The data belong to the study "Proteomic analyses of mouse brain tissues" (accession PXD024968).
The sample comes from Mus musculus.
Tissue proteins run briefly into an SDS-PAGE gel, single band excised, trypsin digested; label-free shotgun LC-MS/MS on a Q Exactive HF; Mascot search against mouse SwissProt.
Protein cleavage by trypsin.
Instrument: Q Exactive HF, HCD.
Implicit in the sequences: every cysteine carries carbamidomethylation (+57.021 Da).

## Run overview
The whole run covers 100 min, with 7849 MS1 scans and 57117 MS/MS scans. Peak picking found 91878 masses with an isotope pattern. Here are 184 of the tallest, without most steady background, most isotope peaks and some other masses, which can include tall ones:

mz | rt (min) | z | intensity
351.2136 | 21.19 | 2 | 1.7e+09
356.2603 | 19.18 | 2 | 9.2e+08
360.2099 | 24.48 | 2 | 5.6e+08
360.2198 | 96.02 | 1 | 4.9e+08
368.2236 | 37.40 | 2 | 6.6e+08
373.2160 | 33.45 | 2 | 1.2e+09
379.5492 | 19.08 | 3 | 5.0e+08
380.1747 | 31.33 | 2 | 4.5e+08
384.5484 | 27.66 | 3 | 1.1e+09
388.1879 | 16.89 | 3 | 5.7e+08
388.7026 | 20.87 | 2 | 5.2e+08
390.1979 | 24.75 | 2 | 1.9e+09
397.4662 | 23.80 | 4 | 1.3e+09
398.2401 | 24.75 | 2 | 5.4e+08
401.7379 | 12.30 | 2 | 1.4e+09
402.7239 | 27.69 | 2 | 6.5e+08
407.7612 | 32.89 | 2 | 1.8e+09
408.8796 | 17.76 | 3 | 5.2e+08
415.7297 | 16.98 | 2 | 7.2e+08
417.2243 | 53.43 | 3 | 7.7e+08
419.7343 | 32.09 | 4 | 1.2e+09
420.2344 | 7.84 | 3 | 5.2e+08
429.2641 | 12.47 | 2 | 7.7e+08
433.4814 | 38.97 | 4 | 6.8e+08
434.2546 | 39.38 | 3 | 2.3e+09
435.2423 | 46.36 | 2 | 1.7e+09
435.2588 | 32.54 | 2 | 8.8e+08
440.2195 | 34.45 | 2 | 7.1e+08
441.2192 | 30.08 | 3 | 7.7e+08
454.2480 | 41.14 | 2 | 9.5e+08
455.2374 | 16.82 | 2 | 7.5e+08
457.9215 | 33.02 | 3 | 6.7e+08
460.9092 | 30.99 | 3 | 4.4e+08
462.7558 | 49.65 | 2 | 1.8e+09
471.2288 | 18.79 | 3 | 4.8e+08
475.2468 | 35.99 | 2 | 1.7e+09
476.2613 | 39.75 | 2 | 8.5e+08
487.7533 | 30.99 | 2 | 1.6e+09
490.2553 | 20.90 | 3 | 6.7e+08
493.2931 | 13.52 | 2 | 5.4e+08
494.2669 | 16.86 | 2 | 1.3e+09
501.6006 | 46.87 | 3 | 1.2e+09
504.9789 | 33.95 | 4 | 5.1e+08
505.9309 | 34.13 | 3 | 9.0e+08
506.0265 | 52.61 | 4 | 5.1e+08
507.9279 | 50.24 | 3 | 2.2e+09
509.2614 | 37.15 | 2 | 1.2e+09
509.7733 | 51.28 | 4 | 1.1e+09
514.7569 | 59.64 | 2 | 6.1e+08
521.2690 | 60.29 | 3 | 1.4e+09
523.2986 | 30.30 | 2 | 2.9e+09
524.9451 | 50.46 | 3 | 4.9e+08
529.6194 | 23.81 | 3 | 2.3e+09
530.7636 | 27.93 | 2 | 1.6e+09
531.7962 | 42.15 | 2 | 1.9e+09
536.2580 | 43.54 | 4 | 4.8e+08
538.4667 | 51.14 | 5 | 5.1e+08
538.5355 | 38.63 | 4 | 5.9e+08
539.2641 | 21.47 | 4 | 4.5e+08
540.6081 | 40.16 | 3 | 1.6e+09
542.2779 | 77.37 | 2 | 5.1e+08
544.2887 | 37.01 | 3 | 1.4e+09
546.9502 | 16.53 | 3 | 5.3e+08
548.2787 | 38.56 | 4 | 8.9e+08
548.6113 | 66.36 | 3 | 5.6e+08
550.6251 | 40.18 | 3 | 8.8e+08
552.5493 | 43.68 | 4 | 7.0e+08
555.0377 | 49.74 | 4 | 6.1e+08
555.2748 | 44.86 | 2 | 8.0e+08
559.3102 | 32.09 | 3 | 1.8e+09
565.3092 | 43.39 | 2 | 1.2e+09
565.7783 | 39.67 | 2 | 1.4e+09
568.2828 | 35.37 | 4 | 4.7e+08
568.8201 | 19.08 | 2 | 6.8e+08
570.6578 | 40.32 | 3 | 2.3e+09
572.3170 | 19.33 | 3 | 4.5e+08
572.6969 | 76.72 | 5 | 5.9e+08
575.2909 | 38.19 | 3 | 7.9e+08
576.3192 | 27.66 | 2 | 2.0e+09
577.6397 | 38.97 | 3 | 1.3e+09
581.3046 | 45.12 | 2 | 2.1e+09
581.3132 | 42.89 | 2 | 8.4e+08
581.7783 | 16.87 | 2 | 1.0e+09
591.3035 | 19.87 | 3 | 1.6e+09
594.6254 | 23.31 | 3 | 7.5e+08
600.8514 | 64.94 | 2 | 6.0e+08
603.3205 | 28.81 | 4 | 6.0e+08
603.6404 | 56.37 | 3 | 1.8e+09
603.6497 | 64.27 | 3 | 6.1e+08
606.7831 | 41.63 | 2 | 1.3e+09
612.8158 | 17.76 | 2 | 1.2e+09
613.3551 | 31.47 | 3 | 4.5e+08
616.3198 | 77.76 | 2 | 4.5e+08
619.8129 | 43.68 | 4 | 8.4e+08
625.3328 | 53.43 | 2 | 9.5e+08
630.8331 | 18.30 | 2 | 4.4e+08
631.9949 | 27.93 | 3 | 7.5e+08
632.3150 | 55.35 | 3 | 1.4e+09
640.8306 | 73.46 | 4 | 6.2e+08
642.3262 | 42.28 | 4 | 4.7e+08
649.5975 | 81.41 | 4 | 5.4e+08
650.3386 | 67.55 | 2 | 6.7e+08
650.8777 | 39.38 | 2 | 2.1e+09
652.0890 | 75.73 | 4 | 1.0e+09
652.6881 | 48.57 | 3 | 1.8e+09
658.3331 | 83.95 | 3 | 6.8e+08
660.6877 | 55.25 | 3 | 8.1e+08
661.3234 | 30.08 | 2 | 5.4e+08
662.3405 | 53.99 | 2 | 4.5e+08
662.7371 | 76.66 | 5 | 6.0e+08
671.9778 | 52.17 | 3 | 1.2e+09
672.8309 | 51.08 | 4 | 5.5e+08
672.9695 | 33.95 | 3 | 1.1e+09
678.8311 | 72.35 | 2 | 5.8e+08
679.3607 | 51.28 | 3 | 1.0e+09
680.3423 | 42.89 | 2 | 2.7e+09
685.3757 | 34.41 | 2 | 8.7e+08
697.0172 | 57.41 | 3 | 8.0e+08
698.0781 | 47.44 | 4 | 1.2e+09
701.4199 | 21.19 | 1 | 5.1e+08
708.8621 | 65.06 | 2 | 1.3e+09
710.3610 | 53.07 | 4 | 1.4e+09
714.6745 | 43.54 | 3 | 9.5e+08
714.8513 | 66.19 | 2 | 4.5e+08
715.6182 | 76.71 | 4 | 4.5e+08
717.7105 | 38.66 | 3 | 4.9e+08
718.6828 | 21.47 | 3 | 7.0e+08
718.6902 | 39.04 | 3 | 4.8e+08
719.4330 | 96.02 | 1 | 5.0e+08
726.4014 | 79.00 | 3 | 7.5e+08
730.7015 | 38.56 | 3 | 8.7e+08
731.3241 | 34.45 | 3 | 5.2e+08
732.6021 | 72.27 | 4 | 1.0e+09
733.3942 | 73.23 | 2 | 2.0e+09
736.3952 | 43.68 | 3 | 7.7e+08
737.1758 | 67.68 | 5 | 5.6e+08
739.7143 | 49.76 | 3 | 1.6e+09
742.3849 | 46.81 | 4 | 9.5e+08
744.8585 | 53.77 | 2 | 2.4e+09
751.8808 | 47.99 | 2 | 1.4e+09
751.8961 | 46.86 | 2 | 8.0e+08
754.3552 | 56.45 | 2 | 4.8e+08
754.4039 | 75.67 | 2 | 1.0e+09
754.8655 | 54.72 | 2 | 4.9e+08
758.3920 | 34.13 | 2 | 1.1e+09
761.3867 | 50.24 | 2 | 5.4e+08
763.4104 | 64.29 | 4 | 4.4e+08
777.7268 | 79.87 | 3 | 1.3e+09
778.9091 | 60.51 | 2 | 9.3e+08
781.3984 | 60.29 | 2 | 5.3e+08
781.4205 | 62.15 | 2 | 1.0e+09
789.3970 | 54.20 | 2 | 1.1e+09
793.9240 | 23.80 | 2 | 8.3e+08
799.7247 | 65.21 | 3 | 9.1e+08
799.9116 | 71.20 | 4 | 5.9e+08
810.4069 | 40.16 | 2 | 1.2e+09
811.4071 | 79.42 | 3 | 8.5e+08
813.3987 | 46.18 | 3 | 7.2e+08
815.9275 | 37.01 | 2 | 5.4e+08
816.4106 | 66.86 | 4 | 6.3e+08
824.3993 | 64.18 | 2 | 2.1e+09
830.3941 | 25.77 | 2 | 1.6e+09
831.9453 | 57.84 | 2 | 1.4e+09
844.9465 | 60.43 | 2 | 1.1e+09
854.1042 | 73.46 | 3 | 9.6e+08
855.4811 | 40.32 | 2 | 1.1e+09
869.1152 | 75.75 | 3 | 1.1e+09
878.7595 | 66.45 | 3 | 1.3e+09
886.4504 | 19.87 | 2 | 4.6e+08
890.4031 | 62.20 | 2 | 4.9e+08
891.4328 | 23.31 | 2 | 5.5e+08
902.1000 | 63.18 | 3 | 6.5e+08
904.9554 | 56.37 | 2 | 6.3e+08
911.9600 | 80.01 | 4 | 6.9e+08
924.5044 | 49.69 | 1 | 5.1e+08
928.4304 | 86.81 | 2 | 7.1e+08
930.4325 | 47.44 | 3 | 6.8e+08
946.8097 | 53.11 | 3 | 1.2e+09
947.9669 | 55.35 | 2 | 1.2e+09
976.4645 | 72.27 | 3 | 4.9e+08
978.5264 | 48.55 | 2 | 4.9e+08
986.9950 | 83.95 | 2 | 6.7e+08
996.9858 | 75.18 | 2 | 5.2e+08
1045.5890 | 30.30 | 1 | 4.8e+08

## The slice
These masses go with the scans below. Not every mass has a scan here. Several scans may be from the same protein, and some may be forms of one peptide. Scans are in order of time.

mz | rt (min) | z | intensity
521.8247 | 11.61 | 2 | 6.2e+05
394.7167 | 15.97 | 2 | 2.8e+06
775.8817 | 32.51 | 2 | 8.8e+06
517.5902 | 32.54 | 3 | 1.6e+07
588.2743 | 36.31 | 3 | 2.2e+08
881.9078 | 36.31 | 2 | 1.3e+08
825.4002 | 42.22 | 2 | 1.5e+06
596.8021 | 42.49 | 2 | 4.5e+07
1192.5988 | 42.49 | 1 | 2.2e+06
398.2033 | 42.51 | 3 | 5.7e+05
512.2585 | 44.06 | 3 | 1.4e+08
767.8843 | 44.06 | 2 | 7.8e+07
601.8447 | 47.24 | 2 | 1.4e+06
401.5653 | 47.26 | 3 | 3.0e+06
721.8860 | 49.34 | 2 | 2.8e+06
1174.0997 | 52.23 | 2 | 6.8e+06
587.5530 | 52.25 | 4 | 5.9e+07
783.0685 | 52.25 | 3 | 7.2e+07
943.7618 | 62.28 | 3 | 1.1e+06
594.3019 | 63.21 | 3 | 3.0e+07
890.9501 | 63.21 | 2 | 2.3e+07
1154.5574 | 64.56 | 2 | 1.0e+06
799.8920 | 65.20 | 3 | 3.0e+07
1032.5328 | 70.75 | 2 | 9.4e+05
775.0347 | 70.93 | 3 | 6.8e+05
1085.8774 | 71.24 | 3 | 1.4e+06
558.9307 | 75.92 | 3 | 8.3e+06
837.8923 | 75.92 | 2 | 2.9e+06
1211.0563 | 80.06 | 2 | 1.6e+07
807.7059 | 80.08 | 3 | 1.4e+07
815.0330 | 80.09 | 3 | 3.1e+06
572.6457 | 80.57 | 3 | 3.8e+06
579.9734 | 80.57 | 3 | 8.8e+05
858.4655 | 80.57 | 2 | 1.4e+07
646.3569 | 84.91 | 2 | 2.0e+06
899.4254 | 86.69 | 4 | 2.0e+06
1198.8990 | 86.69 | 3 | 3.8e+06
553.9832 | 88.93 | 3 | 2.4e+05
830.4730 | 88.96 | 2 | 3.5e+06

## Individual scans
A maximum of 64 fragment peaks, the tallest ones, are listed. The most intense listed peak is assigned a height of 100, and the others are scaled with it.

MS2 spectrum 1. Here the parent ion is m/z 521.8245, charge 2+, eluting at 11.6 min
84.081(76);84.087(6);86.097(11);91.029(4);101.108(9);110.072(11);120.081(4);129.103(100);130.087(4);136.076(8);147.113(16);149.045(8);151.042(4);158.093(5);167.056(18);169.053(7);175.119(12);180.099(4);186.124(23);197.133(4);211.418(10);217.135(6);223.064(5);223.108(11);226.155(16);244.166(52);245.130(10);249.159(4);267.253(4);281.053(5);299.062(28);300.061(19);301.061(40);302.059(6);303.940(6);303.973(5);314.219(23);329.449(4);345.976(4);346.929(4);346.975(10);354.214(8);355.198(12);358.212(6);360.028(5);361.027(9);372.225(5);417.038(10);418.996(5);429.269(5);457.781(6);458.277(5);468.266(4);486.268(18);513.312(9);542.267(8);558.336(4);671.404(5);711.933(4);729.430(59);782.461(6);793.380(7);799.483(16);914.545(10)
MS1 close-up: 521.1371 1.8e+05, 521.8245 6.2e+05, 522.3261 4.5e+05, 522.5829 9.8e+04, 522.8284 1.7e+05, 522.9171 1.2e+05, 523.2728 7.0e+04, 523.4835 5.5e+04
Candidate peptides: {"KGKPFIQPK": 0.99}
From: Tropomodulin-4 (Tmod4, Q9JLH8)
Ions assigned:
imm. K-NH3	84.08
imm. L/I	86.10
a1+	101.11
imm. F	120.08
y1-H2O+	129.10
y1-NH3+	130.09
y1+	147.11
b2+	186.12
b4-H2O++	197.13
y2-H2O+	226.16
y2+	244.17
b3+	314.22
y3-H2O+	354.21
y3-NH3+	355.20
internal-PFI	358.21
y3+	372.23
y7++	429.27
y8++	457.78
internal-PFIQ	486.27
parent-NH3++	513.31
b5+	558.34
y6+	729.43
b7-NH3+	782.46
b7+	799.48
y8+	914.55

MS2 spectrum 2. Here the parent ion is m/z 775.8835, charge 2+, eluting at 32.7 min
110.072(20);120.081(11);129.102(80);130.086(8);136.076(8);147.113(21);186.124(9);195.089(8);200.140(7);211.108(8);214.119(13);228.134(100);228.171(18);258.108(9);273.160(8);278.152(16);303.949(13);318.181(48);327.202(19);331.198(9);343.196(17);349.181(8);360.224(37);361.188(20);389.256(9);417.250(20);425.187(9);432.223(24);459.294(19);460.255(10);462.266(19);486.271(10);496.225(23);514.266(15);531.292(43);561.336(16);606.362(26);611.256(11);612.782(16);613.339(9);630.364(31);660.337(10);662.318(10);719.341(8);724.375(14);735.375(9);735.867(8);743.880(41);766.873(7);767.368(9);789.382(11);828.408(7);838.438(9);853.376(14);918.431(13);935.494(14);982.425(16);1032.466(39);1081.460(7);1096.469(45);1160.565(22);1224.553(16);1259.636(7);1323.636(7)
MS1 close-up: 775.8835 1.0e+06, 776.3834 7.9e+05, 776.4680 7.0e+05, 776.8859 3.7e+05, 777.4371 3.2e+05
Candidate peptides: {"LNVKNEELDAM[Oxidation]MK": 0.95, "LNVKNEELDAMM[Oxidation]K": 0.05}
From: Myosin regulatory light chain 11 (Myl11, P97457)
Ions assigned, assuming the first:
y1-H2O+	129.10
y1-NH3+	130.09
y1+	147.11
a2+	200.14
b2-NH3+	211.11
b2+	228.13
y2+	278.15
b3+	327.20
y3-CH4SO+	361.19
y3+	425.19
y4+	496.23
y5+	611.26
y10++	612.78
y6-CH4SO+	660.34
y11++	662.32
y12++	719.34
parent-CH4SO++	743.88
parent-H2O++	766.87
parent-NH3++	767.37
y7-CH4SO+	789.38
y7+	853.38
y8+	982.43
y9-CH4SO+	1032.47
y9+	1096.47
y10-CH4SO+	1160.57
y10+	1224.55
y11-CH4SO+	1259.64
y11+	1323.64

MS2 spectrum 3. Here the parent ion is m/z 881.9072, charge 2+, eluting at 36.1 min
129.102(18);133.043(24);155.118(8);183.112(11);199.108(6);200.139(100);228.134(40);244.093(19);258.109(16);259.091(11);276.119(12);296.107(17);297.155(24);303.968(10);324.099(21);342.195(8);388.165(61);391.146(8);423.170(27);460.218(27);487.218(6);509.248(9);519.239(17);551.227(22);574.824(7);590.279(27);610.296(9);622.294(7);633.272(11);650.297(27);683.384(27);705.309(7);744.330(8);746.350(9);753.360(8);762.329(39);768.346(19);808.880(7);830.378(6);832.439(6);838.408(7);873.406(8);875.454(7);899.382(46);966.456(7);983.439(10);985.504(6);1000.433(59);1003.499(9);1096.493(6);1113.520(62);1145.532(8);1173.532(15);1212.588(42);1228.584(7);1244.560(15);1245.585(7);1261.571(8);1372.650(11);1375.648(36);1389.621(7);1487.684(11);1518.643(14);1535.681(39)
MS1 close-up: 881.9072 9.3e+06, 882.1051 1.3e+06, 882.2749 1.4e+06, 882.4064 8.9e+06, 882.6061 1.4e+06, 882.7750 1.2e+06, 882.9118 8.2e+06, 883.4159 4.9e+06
Candidate peptides: {"NICYVITHGDAKDQE": 0.99}
From: Myosin regulatory light chain 11 (Myl11, P97457)
Ions assigned:
imm. C(cam)	133.04
a2+	200.14
b2+	228.13
internal-DQ	244.09
y2-H2O+	258.11
y2-NH3+	259.09
y2+	276.12
internal-CY-CO	296.11
internal-CY	324.10
b3+	388.17
y3+	391.15
internal-CYV	423.17
y4+	519.24
b4+	551.23
y5+	590.28
b5-NH3+	633.27
b5+	650.30
y6+	705.31
b6-NH3+	746.35
y7+	762.33
y13++	768.35
y8+	899.38
y9+	1000.43
y10-NH3+	1096.49
y10+	1113.52
b10+	1173.53
y11+	1212.59
b11+	1244.56
y12+	1375.65
b13+	1487.68
y13-NH3+	1518.64
y13+	1535.68

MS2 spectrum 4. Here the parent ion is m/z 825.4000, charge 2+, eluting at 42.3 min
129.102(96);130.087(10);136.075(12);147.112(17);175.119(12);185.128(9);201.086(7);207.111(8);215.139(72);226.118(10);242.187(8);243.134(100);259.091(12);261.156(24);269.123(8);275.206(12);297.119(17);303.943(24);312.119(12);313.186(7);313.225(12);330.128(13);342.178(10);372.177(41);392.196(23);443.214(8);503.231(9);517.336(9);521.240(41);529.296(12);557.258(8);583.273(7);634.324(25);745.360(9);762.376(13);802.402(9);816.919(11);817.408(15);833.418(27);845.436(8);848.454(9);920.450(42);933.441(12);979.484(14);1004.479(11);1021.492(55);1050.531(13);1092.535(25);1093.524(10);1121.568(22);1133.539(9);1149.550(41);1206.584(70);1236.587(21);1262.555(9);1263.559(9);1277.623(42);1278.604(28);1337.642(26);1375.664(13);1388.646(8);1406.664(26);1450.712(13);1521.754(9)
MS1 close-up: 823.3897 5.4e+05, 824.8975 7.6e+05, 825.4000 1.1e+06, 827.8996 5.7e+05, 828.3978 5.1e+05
Candidate peptides: not identified
Several fragments fit a peptide of similar m/z: LEEAGGATSAQIEMNK, charge 2, m/z 824.90; its peaks: y1+ 147.11, b2+ 243.13, y2+ 261.16, b3+ 372.18, y3+ 392.20, b4+ 443.21, y4+ 521.24, b6+ 557.26, y5+ 634.32, y6+ 762.38, y7+ 833.42, y8+ 920.45, y9+ 1021.49, y10+ 1092.54, y11+ 1149.55, y12+ 1206.58, y13+ 1277.62, y14+ 1406.66

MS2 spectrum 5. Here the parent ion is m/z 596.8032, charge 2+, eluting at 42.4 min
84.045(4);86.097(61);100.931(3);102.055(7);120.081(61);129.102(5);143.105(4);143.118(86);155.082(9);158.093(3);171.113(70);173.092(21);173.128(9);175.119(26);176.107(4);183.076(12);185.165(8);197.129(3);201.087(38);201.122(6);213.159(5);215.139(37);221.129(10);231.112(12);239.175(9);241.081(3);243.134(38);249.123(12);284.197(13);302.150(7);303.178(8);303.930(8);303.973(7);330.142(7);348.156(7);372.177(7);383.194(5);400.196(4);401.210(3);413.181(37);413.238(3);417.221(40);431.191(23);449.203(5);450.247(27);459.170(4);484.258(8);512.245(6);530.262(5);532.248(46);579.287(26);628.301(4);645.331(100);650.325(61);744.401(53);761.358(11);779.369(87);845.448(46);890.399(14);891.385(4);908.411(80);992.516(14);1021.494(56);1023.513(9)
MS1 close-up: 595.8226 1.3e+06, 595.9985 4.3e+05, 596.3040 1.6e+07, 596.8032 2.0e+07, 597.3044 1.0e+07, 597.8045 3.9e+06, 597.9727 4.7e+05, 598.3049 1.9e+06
Candidate peptides: {"EAFTVIDQNR": 0.99}
From: Myosin regulatory light chain 11 (Myl11, P97457)
Ions assigned:
imm. E-H2O	84.05
imm. L/I	86.10
a1+	102.06
imm. F	120.08
y1-NH3+	158.09
a2+	173.09
internal-TV-CO	173.13
y1+	175.12
b2-H2O+	183.08
internal-VI-CO	185.17
b2+	201.09
internal-TV	201.12
internal-VI	213.16
internal-FT-CO	221.13
internal-FT-H2O	231.11
internal-FT	249.12
b3-H2O+	330.14
b3+	348.16
y3-NH3+	400.20
y3+	417.22
b4-H2O+	431.19
b4+	449.20
b5-H2O+	530.26
y4+	532.25
y5-NH3+	628.30
y5+	645.33
y6+	744.40
y7+	845.45
y8+	992.52
Probable second peptide in the scan: AVLEEAEFQR, charge 2, m/z 596.30; its peaks: b2+ 171.11, b3+ 284.20, y2+ 303.18, b4+ 413.24, y3+ 450.25, y4+ 579.29, y5+ 650.33, y6+ 779.37, y7+ 908.41, y8+ 1021.49

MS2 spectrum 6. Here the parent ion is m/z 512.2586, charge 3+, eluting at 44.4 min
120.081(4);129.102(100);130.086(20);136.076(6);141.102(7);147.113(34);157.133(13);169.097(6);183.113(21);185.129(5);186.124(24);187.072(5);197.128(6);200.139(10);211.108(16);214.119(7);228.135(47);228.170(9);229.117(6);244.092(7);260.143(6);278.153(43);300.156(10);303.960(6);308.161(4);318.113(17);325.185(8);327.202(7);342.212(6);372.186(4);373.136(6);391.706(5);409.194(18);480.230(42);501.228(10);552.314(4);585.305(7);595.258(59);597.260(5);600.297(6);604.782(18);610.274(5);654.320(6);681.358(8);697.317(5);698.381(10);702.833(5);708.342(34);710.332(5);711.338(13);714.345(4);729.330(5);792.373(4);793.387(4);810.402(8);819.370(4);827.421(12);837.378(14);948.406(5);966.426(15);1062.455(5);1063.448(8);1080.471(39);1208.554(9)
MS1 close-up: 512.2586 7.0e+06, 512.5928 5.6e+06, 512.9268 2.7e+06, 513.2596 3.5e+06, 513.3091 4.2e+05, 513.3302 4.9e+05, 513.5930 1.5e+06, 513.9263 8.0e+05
Compared with scan 2, this peptide measures about 16.00 Da lighter. Shared peaks include scan 2's b2+, b3+, y1+ and y2+. Moved by the same mass: that scan's y3+ to 409.19, y4+ to 480.23, y5+ to 595.26, y7+ to 837.38, y8+ to 966.43.
Candidate peptides: {"LNVKNEELDAMMK": 0.99}
From: Myosin regulatory light chain 11 (Myl11, P97457)
Ions assigned:
y1-H2O+	129.10
y1-NH3+	130.09
y1+	147.11
internal-NV-CO	186.12
internal-DA	187.07
a2+	200.14
b2-NH3+	211.11
internal-NV	214.12
b2+	228.14
internal-VK	228.17
internal-LD	229.12
internal-NE	244.09
y2-H2O+	260.14
y2+	278.15
internal-LDA	300.16
internal-DAM	318.11
b3+	327.20
internal-NVK	342.21
internal-KNE	372.19
internal-NEE	373.14
y3+	409.19
y4+	480.23
internal-KNEE	501.23
b5-NH3+	552.31
y5+	595.26
y10++	604.78
y11++	654.32
b6-NH3+	681.36
b6+	698.38
y12-NH3++	702.83
y6+	708.34
y12++	711.34
b7-NH3+	810.40
y7-H2O+	819.37
b7+	827.42
y7+	837.38
y8-H2O+	948.41
y8+	966.43
y9-H2O+	1062.46
y9-NH3+	1063.45
y9+	1080.47
y10+	1208.55

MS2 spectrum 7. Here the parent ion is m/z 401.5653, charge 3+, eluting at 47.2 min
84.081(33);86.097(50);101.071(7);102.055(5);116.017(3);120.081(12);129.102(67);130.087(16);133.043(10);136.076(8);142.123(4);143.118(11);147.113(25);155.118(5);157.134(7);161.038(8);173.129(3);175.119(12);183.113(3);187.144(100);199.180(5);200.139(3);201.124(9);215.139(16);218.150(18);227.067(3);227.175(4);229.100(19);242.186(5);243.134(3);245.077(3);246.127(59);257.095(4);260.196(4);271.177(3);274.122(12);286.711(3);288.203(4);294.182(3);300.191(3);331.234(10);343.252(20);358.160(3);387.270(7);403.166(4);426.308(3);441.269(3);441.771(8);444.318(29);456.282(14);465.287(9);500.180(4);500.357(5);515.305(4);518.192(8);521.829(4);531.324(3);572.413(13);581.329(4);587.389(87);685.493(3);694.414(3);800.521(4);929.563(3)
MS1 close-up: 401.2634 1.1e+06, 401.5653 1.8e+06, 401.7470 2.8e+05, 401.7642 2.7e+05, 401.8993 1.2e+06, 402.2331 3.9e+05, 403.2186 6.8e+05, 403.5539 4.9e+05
Candidate peptides: {"CIEDLKLLAK": 0.99}
From: ATP synthase peripheral stalk subunit b, mitochondrial (Atp5pb, Q9CQQ7)
Ions assigned:
imm. K-NH3	84.08
imm. L/I	86.10
imm. E	102.06
y1-H2O+	129.10
y1-NH3+	130.09
a1+	133.04
y1+	147.11
y2-H2O+	200.14
y2-NH3+	201.12
y2+	218.15
a2+	246.13
b2+	274.12
y5++	286.71
y3+	331.23
y6++	343.25
internal-IED	358.16
b3+	403.17
y4-H2O+	426.31
y4+	444.32
y8-H2O++	456.28
y8++	465.29
b4-H2O+	500.18
b4+	518.19
y9++	521.83
y5+	572.41
y6+	685.49
y7+	800.52
y8+	929.56

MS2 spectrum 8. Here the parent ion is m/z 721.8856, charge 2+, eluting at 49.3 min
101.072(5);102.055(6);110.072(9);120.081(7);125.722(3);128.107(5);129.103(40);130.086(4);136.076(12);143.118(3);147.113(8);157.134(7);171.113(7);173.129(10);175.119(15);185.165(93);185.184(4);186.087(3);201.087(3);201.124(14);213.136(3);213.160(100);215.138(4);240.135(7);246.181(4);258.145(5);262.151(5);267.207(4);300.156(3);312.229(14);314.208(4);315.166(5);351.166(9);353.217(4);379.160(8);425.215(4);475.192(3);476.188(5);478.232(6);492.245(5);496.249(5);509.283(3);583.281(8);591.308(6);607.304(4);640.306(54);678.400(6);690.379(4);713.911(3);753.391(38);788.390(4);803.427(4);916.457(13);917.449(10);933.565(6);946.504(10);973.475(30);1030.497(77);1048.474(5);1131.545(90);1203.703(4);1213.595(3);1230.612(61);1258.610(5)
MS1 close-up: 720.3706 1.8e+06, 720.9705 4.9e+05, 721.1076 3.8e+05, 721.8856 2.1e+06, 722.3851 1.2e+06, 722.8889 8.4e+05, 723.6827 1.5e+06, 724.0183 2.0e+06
Candidate peptides: {"VIVTGGYIGSAYSR": 0.99}
From: Kelch-like protein 31 (Klhl31, Q8BWA5)
Ions assigned:
imm. Y	136.08
internal-IG-CO	143.12
internal-IG	171.11
internal-VT-CO	173.13
y1+	175.12
a2+	185.17
internal-VT	201.12
b2+	213.16
internal-VTG-H2O	240.14
internal-VTG	258.15
y2+	262.15
b3+	312.23
internal-IVT	314.21
internal-VTGG	315.17
internal-TGGY	379.16
y3+	425.22
y4+	496.25
y5+	583.28
y6+	640.31
b7+	690.38
y7+	753.39
y8+	916.46
y9+	973.48
y10+	1030.50
y11+	1131.55
y12-NH3+	1213.60
y12+	1230.61

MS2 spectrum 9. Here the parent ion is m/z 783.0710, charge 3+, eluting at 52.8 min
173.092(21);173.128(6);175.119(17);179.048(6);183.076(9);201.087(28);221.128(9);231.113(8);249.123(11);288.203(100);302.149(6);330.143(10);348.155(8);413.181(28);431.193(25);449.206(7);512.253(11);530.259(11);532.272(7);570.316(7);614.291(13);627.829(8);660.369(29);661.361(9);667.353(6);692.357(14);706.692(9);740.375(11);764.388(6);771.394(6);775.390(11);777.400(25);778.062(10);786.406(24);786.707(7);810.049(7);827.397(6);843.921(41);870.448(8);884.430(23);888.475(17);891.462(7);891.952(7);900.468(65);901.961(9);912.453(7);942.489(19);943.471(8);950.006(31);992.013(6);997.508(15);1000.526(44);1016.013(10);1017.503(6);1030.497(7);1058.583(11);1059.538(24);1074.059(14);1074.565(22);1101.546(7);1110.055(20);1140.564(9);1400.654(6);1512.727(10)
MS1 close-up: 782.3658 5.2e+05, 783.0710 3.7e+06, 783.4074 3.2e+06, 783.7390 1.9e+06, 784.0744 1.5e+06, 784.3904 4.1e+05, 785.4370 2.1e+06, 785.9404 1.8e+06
Against scan 5, this peptide measures about 1154.60 Da heavier. The peaks in common include that scan's b2+, b3+, b4+ and y1+.
Candidate peptides: {"EAFTVIDQNRDGIIDKEDLR": 0.99}
From: Myosin regulatory light chain 11 (Myl11, P97457)
Ions assigned:
a2+	173.09
y1+	175.12
b2-H2O+	183.08
b2+	201.09
internal-FT-CO	221.13
internal-FT-H2O	231.11
internal-FT	249.12
y2+	288.20
b3-H2O+	330.14
b3+	348.16
b4-H2O+	431.19
b4+	449.21
b5-H2O+	530.26
y4+	532.27
y5+	660.37
b6+	661.36
y17+++	667.35
y6+	775.39
parent-NH3+++	777.40
y13++	786.41
y14++	843.92
y7+	888.48
y15-H2O++	891.46
y15-NH3++	891.95
y15++	900.47
y16++	950.01
y17-NH3++	992.01
y17++	1000.53
b18++	1030.50
y9+	1058.58
y18++	1074.06
y18++ 13C	1074.57

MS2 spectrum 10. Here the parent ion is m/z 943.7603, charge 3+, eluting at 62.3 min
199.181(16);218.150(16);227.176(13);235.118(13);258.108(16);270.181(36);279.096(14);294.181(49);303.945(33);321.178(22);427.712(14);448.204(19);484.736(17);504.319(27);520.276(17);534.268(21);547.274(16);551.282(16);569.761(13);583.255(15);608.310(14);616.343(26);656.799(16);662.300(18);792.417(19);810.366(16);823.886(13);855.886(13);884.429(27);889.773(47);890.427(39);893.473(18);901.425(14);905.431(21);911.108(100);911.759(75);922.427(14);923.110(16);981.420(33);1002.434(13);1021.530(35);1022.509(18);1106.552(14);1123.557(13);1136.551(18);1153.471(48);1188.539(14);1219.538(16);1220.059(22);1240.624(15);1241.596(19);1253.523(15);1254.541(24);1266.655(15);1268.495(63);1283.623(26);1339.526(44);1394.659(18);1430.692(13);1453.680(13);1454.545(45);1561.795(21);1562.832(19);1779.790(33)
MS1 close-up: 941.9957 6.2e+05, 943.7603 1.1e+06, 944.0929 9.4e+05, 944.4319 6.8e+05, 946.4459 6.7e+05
Candidate peptides: {"RRAGAEGSS[Phospho]NVFSM[Oxidation]FDQTQIQEFK": 0.65, "RRAGAEGS[Phospho]SNVFSM[Oxidation]FDQTQIQEFK": 0.30}
From: Myosin regulatory light chain 11 (Myl11, P97457)
Ions assigned, assuming the first:
internal-GAE	258.11
y2+	294.18
b6++	321.18
b9-H3PO4++	427.71
b10-H3PO4++	484.74
b11-H3PO4++	534.27
y4+	551.28
b11++	583.26
b12++	656.80
y6+	792.42
y13-H2O++	823.89
b16-H3PO4++	855.89
y7+	893.47
parent-H3PO4+++	911.11
parent-CH4SO+++	922.43
y8+	1021.53
y9+	1136.55
b22-H3PO4++	1219.54
y10+	1283.62

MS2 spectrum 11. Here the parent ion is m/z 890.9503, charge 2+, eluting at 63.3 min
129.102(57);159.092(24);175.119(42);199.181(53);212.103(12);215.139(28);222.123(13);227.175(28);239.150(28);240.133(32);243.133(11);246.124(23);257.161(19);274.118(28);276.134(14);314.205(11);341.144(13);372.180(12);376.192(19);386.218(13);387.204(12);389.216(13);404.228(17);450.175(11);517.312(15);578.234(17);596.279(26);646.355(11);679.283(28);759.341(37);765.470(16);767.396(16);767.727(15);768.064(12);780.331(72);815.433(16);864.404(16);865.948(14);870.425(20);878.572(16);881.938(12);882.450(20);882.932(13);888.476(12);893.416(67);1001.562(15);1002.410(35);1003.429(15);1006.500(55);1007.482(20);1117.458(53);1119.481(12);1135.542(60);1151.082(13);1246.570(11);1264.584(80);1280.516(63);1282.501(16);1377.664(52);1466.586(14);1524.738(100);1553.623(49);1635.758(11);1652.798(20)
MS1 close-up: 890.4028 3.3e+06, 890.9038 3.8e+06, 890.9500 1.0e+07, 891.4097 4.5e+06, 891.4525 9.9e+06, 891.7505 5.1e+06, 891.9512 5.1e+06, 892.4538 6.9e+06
Candidate peptides: {"KQFLEELLTTQCDR": 0.99}
From: Myosin regulatory light chain 11 (Myl11, P97457)
Ions assigned:
y1+	175.12
internal-LT	215.14
b2-H2O+	239.15
b2-NH3+	240.13
internal-LE	243.13
b2+	257.16
internal-QF	276.13
internal-LEE	372.18
b3-H2O+	386.22
b3-NH3+	387.20
internal-QFL	389.22
b3+	404.23
y3+	450.18
b4+	517.31
y4+	578.23
b5+	646.36
y5+	679.28
y6+	780.33
parent-H2O++	881.94
b7+	888.48
y7+	893.42
b8+	1001.56
y8+	1006.50
y9+	1135.54
y10-H2O+	1246.57
y10+	1264.58
y11+	1377.66
y12+	1524.74
y13-NH3+	1635.76
y13+	1652.80
Probable second peptide in the scan: LISWYDNEYGYSNR, charge 2, m/z 890.40; its peaks: b2+ 227.18, b3+ 314.21, y3+ 376.19, y5+ 596.28, y6+ 759.34, y9+ 1117.46, y10+ 1280.52, y12+ 1553.62

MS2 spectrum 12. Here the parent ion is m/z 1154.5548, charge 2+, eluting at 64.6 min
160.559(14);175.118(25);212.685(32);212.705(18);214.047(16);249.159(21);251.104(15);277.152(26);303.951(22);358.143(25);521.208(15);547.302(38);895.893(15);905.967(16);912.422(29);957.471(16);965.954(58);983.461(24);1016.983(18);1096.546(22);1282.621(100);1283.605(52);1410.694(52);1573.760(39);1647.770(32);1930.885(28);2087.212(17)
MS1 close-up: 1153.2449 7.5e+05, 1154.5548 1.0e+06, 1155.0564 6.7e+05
Candidate peptides: {"IYTPMEYKGELASYDMQLR": 0.99}
From: Isocitrate dehydrogenase [NAD] subunit, mitochondrial (Idh3b, A0A668KL51)
Ions assigned:
y1+	175.12
a2+	249.16
internal-SY	251.10
b2+	277.15
internal-PME	358.14
internal-PMEY	521.21
y4+	547.30
y7+	912.42
y16++	965.95
y8+	983.46
y9+	1096.55
y11+	1282.62
y12+	1410.69
y13+	1573.76
y16+	1930.89

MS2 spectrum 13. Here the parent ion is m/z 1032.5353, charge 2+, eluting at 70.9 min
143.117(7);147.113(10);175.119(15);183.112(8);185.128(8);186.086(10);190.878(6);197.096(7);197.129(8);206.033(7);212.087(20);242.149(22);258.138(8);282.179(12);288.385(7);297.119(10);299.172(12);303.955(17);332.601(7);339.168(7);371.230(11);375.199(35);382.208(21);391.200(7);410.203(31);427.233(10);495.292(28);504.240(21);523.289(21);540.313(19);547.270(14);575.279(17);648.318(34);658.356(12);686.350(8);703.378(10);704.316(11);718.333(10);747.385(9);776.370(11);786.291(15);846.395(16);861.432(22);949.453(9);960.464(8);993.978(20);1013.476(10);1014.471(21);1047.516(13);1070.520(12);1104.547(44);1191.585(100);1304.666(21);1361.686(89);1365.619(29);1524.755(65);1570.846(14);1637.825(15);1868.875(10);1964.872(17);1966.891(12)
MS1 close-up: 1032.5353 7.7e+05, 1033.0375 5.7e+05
Candidate peptides: {"AGLANLYGISGSVNVTGDEVK": 0.99}
From: Fructose-1,6-bisphosphatase isozyme 2 (Fbp2, P70695)
Ions assigned:
y1+	147.11
internal-LA	185.13
internal-AN	186.09
b3+	242.15
internal-LAN	299.17
internal-NLY	391.20
b5-NH3+	410.20
b5+	427.23
b6-NH3+	523.29
b6+	540.31
y5+	547.27
y6+	648.32
b7-NH3+	686.35
b7+	703.38
y7+	747.39
y8+	861.43
y10+	1047.52
b12+	1104.55
y12+	1191.59
y13+	1304.67
y14+	1361.69
y15+	1524.76
y16+	1637.83

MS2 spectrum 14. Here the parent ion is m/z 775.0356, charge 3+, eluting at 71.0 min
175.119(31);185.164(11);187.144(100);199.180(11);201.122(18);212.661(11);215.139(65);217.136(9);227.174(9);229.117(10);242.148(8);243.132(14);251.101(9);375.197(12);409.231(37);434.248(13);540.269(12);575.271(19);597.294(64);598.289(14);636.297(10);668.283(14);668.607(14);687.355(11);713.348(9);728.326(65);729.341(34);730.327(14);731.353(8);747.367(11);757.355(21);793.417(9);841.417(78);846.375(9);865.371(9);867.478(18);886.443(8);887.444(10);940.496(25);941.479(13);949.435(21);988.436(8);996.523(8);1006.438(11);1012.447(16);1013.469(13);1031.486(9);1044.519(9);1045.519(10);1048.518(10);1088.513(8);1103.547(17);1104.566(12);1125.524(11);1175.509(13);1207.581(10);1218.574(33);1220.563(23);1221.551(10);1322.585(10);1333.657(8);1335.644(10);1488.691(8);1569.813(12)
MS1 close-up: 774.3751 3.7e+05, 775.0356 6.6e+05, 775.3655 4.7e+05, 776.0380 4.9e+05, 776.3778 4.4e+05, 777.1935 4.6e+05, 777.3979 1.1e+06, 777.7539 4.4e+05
Candidate peptides: {"TIIDM[Oxidation]SSANGVDYVIMGMPHR": 0.99}
From: 2-oxoglutarate dehydrogenase complex component E1 (Ogdh, Q60597)
Ions assigned:
y1+	175.12
a2+	187.14
internal-II-CO	199.18
internal-ID-CO	201.12
b2+	215.14
internal-II	227.17
internal-ID	229.12
y3+	409.23
y4+	540.27
y5+	597.29
y6+	728.33
y7+	841.42
y8+	940.50
b9+	949.44
b10-H2O+	988.44
b10+	1006.44
b11-NH3+	1088.51
y9+	1103.55
y10+	1218.57
b12+	1220.56
y13+	1488.69

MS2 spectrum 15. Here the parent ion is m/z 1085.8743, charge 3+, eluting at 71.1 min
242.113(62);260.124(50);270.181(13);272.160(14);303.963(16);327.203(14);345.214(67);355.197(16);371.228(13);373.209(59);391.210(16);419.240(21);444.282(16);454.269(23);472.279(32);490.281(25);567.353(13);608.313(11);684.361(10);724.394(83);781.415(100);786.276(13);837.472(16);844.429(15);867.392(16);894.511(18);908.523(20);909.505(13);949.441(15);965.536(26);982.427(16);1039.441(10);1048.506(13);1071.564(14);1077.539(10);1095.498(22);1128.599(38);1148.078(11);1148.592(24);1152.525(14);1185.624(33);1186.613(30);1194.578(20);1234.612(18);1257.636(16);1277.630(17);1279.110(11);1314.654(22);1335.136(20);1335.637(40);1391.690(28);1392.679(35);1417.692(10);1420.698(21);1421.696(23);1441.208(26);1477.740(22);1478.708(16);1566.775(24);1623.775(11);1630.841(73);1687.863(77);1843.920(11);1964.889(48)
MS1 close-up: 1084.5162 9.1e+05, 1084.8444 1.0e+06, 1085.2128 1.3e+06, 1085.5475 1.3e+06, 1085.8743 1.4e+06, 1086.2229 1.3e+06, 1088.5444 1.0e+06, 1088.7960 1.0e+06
Candidate peptides: no peptide assigned

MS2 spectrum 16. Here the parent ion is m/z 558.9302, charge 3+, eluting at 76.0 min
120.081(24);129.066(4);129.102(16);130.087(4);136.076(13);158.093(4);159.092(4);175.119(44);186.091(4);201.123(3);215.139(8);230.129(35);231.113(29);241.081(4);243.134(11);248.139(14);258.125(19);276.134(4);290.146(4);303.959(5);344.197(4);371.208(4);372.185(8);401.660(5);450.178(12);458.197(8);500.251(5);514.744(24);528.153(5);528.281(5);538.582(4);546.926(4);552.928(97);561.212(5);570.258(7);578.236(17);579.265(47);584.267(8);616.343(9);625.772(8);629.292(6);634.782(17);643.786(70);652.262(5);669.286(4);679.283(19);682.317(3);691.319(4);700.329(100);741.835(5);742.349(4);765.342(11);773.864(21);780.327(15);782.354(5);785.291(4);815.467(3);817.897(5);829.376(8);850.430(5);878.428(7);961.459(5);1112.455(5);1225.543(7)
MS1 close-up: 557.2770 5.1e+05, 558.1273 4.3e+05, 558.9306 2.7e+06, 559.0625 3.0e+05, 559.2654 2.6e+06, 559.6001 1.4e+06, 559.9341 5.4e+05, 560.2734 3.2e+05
Compared with scan 11, the neutral mass is about 106.12 Da lighter. Shared peaks include scan 11's y1+, y3+, y4+, y5+ and y6+.
Candidate peptides: {"QFLEELLTTQCDR, carrying a sodium ion in place of a proton (+21.982 Da) at an undetermined site": 0.90}
From: Myosin regulatory light chain 11 (Myl11, P97457)
Ions assigned:
imm. F	120.08
y1-NH3+	158.09
y1+	175.12
internal-LT	215.14
internal-LE	243.13
a2+	248.14
b2-H2O+	258.13
b2+	276.13
y2+	290.15
b3-H2O+	371.21
y3+	450.18
b4-H2O+	500.25
parent-H2O+++	552.93
y4-NH3+	561.21
y9-H2O++	570.26
y4+	578.24
y9++	579.27
y10-H2O++	634.78
y10++	643.79
b5-NH3+	652.26
b5+	669.29
y5+	679.28
y11-H2O++	691.32
y11++	700.33
b6-NH3+	765.34
y12++	773.86
y6+	780.33
b7-NH3+	878.43

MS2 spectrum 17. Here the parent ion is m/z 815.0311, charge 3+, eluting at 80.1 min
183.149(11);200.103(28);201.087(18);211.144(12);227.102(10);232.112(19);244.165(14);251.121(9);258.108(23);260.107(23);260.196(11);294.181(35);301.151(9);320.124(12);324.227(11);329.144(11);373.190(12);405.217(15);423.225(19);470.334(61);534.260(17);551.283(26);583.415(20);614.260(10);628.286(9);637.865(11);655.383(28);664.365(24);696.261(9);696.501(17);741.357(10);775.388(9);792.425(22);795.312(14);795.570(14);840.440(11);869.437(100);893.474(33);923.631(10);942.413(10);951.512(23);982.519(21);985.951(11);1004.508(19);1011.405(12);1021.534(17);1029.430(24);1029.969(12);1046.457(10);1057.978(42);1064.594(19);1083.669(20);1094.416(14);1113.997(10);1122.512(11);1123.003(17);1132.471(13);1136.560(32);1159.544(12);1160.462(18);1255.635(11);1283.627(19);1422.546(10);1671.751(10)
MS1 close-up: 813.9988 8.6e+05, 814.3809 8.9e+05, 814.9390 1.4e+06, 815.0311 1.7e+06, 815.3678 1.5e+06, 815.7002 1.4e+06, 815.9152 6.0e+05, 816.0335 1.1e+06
Candidate peptides: unassigned

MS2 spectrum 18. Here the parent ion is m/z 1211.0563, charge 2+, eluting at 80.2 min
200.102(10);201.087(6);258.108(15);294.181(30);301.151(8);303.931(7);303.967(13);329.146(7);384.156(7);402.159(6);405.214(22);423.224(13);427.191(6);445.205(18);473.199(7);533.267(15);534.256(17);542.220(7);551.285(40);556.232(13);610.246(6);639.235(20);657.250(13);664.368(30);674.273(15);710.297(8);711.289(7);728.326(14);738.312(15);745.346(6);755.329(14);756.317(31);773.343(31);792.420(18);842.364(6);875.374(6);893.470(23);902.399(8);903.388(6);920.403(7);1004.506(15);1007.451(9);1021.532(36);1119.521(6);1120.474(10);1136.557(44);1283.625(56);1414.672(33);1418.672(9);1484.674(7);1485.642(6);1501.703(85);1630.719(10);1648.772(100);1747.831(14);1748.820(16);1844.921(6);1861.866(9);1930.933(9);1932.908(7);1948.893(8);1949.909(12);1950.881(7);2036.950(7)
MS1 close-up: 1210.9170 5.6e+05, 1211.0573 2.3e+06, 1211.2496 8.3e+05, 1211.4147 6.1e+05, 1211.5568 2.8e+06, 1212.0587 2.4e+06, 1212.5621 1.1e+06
Candidate peptides: {"AGAEGSSNVFSMFDQTQIQEFK": 0.99}
From: Myosin regulatory light chain 11 (Myl11, P97457)
Ions assigned:
b3+	200.10
internal-AE	201.09
internal-QE	258.11
y2+	294.18
a4+	301.15
b4+	329.15
y3-H2O+	405.21
y3+	423.22
a6+	445.21
b6+	473.20
y4-H2O+	533.27
y4-NH3+	534.26
b7-H2O+	542.22
y4+	551.29
b8-NH3+	657.25
y5+	664.37
b8+	674.27
a9+	745.35
b9-H2O+	755.33
b9-NH3+	756.32
b9+	773.34
y6+	792.42
y7+	893.47
b10-H2O+	902.40
b10-NH3+	903.39
b10+	920.40
y8-NH3+	1004.51
b11+	1007.45
y8+	1021.53
y9-NH3+	1119.52
b12-H2O+	1120.47
y9+	1136.56
y10+	1283.63
y11+	1414.67
y12-NH3+	1484.67
y12+	1501.70
y13+	1648.77
y14+	1747.83
y14+ 13C	1748.82
y15+	1861.87
y16+	1948.89
y16+ 13C	1949.91

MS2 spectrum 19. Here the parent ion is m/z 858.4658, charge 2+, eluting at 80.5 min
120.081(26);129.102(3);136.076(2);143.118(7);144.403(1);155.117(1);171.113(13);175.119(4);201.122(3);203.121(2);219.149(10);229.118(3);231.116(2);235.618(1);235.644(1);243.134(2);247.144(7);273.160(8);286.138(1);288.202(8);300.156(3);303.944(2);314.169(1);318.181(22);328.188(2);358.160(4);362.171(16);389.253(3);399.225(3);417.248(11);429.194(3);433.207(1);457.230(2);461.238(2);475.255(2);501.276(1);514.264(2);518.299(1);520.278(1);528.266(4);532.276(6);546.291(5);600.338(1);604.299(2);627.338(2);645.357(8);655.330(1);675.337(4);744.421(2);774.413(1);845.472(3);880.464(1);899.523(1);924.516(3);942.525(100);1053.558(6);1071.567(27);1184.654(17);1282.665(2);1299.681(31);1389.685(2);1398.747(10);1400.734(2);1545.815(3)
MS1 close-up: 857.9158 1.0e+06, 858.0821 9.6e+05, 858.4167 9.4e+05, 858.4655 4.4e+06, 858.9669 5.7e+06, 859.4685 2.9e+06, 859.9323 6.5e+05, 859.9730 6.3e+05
Candidate peptides: {"AVFVDLEPTVIDEIR": 0.99}
From: Tubulin alpha-4A chain (Tuba4a, P68368)
Ions assigned:
imm. F	120.08
a2+	143.12
b2+	171.11
y1+	175.12
internal-TV	201.12
internal-VF-CO	219.15
internal-DL	229.12
internal-LE	243.13
internal-VF	247.14
y2+	288.20
b3+	318.18
internal-VDL	328.19
internal-DLE	358.16
internal-FVD	362.17
a4+	389.25
b4+	417.25
internal-VDLE	457.23
internal-VFVD	461.24
internal-FVDL	475.26
b5-H2O+	514.26
b5+	532.28
b6+	645.36
internal-PTVIDE	655.33
y6+	744.42
y7+	845.47
y8-H2O+	924.52
y8+	942.53
b10-H2O+	1053.56
b10+	1071.57
b11+	1184.65
b12+	1299.68
y12+	1398.75
y13+	1545.82

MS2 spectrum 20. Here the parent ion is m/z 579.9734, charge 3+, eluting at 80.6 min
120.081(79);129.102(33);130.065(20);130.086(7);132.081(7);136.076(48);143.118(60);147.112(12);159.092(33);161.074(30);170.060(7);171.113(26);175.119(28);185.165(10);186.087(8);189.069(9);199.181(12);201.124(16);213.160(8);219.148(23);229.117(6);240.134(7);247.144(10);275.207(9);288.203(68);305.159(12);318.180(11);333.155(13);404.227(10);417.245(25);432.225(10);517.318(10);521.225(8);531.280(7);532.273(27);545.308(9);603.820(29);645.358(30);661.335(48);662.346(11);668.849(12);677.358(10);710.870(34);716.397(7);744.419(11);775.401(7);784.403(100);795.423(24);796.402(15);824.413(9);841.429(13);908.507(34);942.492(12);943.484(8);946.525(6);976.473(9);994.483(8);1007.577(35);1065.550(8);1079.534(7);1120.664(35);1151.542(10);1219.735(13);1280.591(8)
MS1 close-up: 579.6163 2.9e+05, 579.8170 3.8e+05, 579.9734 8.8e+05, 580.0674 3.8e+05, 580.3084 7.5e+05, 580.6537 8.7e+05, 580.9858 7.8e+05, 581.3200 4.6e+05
Compared with scan 19, the neutral mass is about 21.98 Da heavier. Shared peaks include that scan's b2+, b3+, b4+, b5+, b6+, y1+, y2+ and y6+.
Candidate peptides: {"AVFVDLEPTVIDEIR, carrying a sodium ion in place of a proton (+21.982 Da) at an undetermined site": 0.90}
From: Tubulin alpha-4A chain (Tuba4a, P68368)
Ions assigned:
imm. F	120.08
a2+	143.12
b2+	171.11
y1+	175.12
internal-VI-CO	185.17
internal-TV	201.12
internal-VI	213.16
internal-VF-CO	219.15
internal-DL	229.12
internal-VF	247.14
y2+	288.20
b3+	318.18
b4+	417.25
b5+	532.27
y10++	603.82
b6+	645.36
y11++	661.34
y12++	710.87
y6+	744.42
y13-H2O++	775.40
y13++	784.40
b9-H2O+	976.47
b9+	994.48

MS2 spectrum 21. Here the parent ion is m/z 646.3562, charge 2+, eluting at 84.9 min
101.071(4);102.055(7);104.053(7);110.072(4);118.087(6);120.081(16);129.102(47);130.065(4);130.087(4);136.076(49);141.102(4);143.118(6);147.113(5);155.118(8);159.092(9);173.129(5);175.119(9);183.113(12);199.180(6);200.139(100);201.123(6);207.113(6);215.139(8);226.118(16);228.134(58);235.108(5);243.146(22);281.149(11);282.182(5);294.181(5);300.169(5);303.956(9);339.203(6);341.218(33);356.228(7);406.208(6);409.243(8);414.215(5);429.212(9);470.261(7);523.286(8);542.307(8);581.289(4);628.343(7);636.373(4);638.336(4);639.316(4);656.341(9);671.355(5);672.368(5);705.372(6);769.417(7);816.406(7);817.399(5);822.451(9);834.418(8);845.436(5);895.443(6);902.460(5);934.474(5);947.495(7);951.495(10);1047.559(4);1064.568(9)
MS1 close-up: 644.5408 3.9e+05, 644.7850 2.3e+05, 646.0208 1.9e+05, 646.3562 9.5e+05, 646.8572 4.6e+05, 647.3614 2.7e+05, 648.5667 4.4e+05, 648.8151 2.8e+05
Candidate peptides: {"NLIEWLNKYV": 0.99}
From: Carboxymethylenebutenolidase homolog (Cmbl, Q8R1G2)
Ions assigned:
imm. E	102.06
y1+	118.09
imm. Y	136.08
imm. W	159.09
a2+	200.14
b2+	228.13
internal-NK	243.15
y2+	281.15
internal-WL	300.17
b3+	341.22
internal-LNK	356.23
internal-NKY	406.21
y3+	409.24
internal-WLN	414.22
internal-IEW	429.21
b4+	470.26
y4+	523.29
internal-WLNK	542.31
a5+	628.34
y5+	636.37
b5-H2O+	638.34
b5-NH3+	639.32
b5+	656.34
b6+	769.42
y6+	822.45
y7-NH3+	934.47
y7+	951.50
y8-NH3+	1047.56
y8+	1064.57

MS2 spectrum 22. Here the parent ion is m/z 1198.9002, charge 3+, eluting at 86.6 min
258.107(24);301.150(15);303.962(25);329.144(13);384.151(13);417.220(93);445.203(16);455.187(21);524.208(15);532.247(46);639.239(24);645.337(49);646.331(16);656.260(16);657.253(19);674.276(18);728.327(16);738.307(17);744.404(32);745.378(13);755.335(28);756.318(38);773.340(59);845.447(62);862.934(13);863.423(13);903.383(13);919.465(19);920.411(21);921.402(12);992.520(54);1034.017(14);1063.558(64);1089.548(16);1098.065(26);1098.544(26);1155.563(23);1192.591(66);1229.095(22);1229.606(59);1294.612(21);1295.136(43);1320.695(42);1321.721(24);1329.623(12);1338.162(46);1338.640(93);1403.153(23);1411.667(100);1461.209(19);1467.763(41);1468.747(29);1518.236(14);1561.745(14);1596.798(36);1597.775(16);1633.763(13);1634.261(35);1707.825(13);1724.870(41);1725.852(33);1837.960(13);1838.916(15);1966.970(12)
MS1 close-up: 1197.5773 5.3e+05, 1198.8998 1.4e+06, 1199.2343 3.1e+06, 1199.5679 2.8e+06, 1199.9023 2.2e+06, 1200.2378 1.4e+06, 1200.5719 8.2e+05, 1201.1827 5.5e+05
Relative to scan 18, this peptide measures about 1173.58 Da heavier. Recurring here: scan 18's b4+, b8+, b9+ and b10+. Moved by the same mass: scan 18's y2+ to 1467.76 (y12+ here), y3+ to 1596.80 (y13+ here), y4+ to 1724.87 (y14+ here), y5+ to 1837.96 (y15+ here).
Candidate peptides: {"AGAEGSSNVFSMFDQTQIQEFKEAFTVIDQNR": 0.99}
From: Myosin regulatory light chain 11 (Myl11, P97457)
Ions assigned:
internal-QE	258.11
a4+	301.15
b4+	329.14
y3+	417.22
b6-H2O+	455.19
y4+	532.25
y5+	645.34
b8-H2O+	656.26
b8-NH3+	657.25
b8+	674.28
y6+	744.40
b9-H2O+	755.34
b9-NH3+	756.32
b9+	773.34
y7+	845.45
y14++	862.93
b10-NH3+	903.38
y15++	919.47
b10+	920.41
y8+	992.52
y17++	1034.02
y9+	1063.56
y18-NH3++	1089.55
y18++	1098.07
y19++	1155.56
y10+	1192.59
y20++	1229.10
y20++ 13C	1229.61
y21++	1294.61
y11+	1320.70
y22-NH3++	1329.62
y22++	1338.16
y23-NH3++	1403.15
y23++	1411.67
y24++	1461.21
y12+	1467.76
y25++	1518.24
y26++	1561.75
y13+	1596.80
y28++	1633.76
y28++ 13C	1634.26
y14-NH3+	1707.83
y14+	1724.87
y15+	1837.96

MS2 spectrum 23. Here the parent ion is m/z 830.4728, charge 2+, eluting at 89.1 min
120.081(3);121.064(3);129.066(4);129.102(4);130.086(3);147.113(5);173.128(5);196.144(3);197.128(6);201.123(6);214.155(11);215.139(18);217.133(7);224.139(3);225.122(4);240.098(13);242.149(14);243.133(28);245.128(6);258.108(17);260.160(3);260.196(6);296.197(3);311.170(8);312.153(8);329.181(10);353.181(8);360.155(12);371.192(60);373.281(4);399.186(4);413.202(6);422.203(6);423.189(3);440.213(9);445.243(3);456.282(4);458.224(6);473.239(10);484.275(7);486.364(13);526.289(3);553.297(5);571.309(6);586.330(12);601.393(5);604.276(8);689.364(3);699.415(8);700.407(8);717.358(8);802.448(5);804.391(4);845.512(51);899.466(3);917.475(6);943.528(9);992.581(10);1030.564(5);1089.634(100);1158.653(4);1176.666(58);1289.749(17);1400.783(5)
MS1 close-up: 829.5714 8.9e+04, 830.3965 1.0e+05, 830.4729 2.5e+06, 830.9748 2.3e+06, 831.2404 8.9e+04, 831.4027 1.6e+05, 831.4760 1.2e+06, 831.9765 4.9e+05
Candidate peptides: {"IEQLSPFPFDLLLK": 0.99}
From: 2-oxoglutarate dehydrogenase complex component E1 (Ogdh, Q60597)
Ions assigned:
imm. F	120.08
y1-H2O+	129.10
y1-NH3+	130.09
y1+	147.11
internal-LS-CO	173.13
internal-LS	201.12
internal-QL-CO	214.16
a2+	215.14
internal-PF-CO	217.13
b2-H2O+	225.12
internal-EQ-H2O	240.10
internal-QL	242.15
b2+	243.13
internal-PF	245.13
internal-EQ	258.11
y2+	260.20
internal-QLS-H2O	311.17
internal-QLS	329.18
b3-H2O+	353.18
internal-PFD	360.16
b3+	371.19
y3+	373.28
internal-LSPF	445.24
a4+	456.28
internal-EQLS	458.22
internal-PFDL	473.24
b4+	484.28
y4+	486.36
b5-H2O+	553.30
b5+	571.31
y5+	601.39
internal-PFPFD	604.28
y12-H2O++	700.41
internal-PFPFDL	717.36
y7+	845.51
y8+	992.58
y9+	1089.63
y10-H2O+	1158.65
y10+	1176.67
y11+	1289.75
y12-NH3+	1400.78

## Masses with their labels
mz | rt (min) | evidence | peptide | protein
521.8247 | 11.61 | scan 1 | KGKPFIQPK | Tmod4
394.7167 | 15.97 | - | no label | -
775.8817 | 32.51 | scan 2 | LNVKNEELDAM[Oxidation]MK (site uncertain) | Myl11
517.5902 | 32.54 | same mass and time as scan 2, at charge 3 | LNVKNEELDAM[Oxidation]MK (site uncertain) | Myl11
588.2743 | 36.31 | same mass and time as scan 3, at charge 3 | NICYVITHGDAKDQE | Myl11
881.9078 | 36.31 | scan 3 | NICYVITHGDAKDQE | Myl11
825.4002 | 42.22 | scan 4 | no label | -
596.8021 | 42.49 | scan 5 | EAFTVIDQNR | Myl11
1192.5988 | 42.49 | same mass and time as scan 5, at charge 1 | EAFTVIDQNR | Myl11
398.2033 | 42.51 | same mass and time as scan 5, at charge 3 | EAFTVIDQNR | Myl11
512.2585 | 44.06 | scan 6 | LNVKNEELDAMMK | Myl11
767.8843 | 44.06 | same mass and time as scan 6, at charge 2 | LNVKNEELDAMMK | Myl11
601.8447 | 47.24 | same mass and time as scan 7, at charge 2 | CIEDLKLLAK | Atp5pb
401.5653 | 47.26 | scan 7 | CIEDLKLLAK | Atp5pb
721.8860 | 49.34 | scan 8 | VIVTGGYIGSAYSR | Klhl31
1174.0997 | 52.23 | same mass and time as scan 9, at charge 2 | EAFTVIDQNRDGIIDKEDLR | Myl11
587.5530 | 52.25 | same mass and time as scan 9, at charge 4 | EAFTVIDQNRDGIIDKEDLR | Myl11
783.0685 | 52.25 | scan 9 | EAFTVIDQNRDGIIDKEDLR | Myl11
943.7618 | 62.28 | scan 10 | RRAGAEGSS[Phospho]NVFSM[Oxidation]FDQTQIQEFK (site uncertain) | Myl11
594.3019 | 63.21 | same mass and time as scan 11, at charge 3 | KQFLEELLTTQCDR | Myl11
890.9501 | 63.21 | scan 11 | KQFLEELLTTQCDR | Myl11
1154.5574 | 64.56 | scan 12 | IYTPMEYKGELASYDMQLR | Idh3b
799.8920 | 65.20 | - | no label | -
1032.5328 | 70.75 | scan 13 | AGLANLYGISGSVNVTGDEVK | Fbp2
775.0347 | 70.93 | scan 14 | TIIDM[Oxidation]SSANGVDYVIMGMPHR | Ogdh
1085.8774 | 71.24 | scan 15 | no label | -
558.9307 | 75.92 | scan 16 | QFLEELLTTQCDR + a sodium ion in place of a proton (+21.982 Da) (site open) | Myl11
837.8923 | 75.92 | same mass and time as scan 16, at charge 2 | QFLEELLTTQCDR and a sodium ion in place of a proton (+21.982 Da), position not fixed by the fragments | Myl11
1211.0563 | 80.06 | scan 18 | AGAEGSSNVFSMFDQTQIQEFK | Myl11
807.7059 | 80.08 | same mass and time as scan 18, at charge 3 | AGAEGSSNVFSMFDQTQIQEFK | Myl11
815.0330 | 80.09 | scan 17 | no label | -
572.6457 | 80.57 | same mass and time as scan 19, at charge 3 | AVFVDLEPTVIDEIR | Tuba4a
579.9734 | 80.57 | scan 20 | AVFVDLEPTVIDEIR + a sodium ion in place of a proton (+21.982 Da) (site open) | Tuba4a
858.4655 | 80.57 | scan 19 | AVFVDLEPTVIDEIR | Tuba4a
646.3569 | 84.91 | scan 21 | NLIEWLNKYV | Cmbl
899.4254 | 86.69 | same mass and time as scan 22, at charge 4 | AGAEGSSNVFSMFDQTQIQEFKEAFTVIDQNR | Myl11
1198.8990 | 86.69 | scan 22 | AGAEGSSNVFSMFDQTQIQEFKEAFTVIDQNR | Myl11
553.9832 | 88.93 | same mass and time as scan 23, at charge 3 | IEQLSPFPFDLLLK | Ogdh
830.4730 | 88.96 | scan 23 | IEQLSPFPFDLLLK | Ogdh

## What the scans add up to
- Scans 2, 3, 5, 6, 9, 10, 11, 16, 18 and 22: 9 peptides of Myosin regulatory light chain 11 (Myl11, P97457). These scans cover residues 8-51, 60-72, 117-130 and 155-169 of its 169 residues.
- Scans 14 and 23: 2 peptides of 2-oxoglutarate dehydrogenase complex component E1 (Ogdh, Q60597). These scans cover residues 292-312 and 930-943 of its 1023 residues.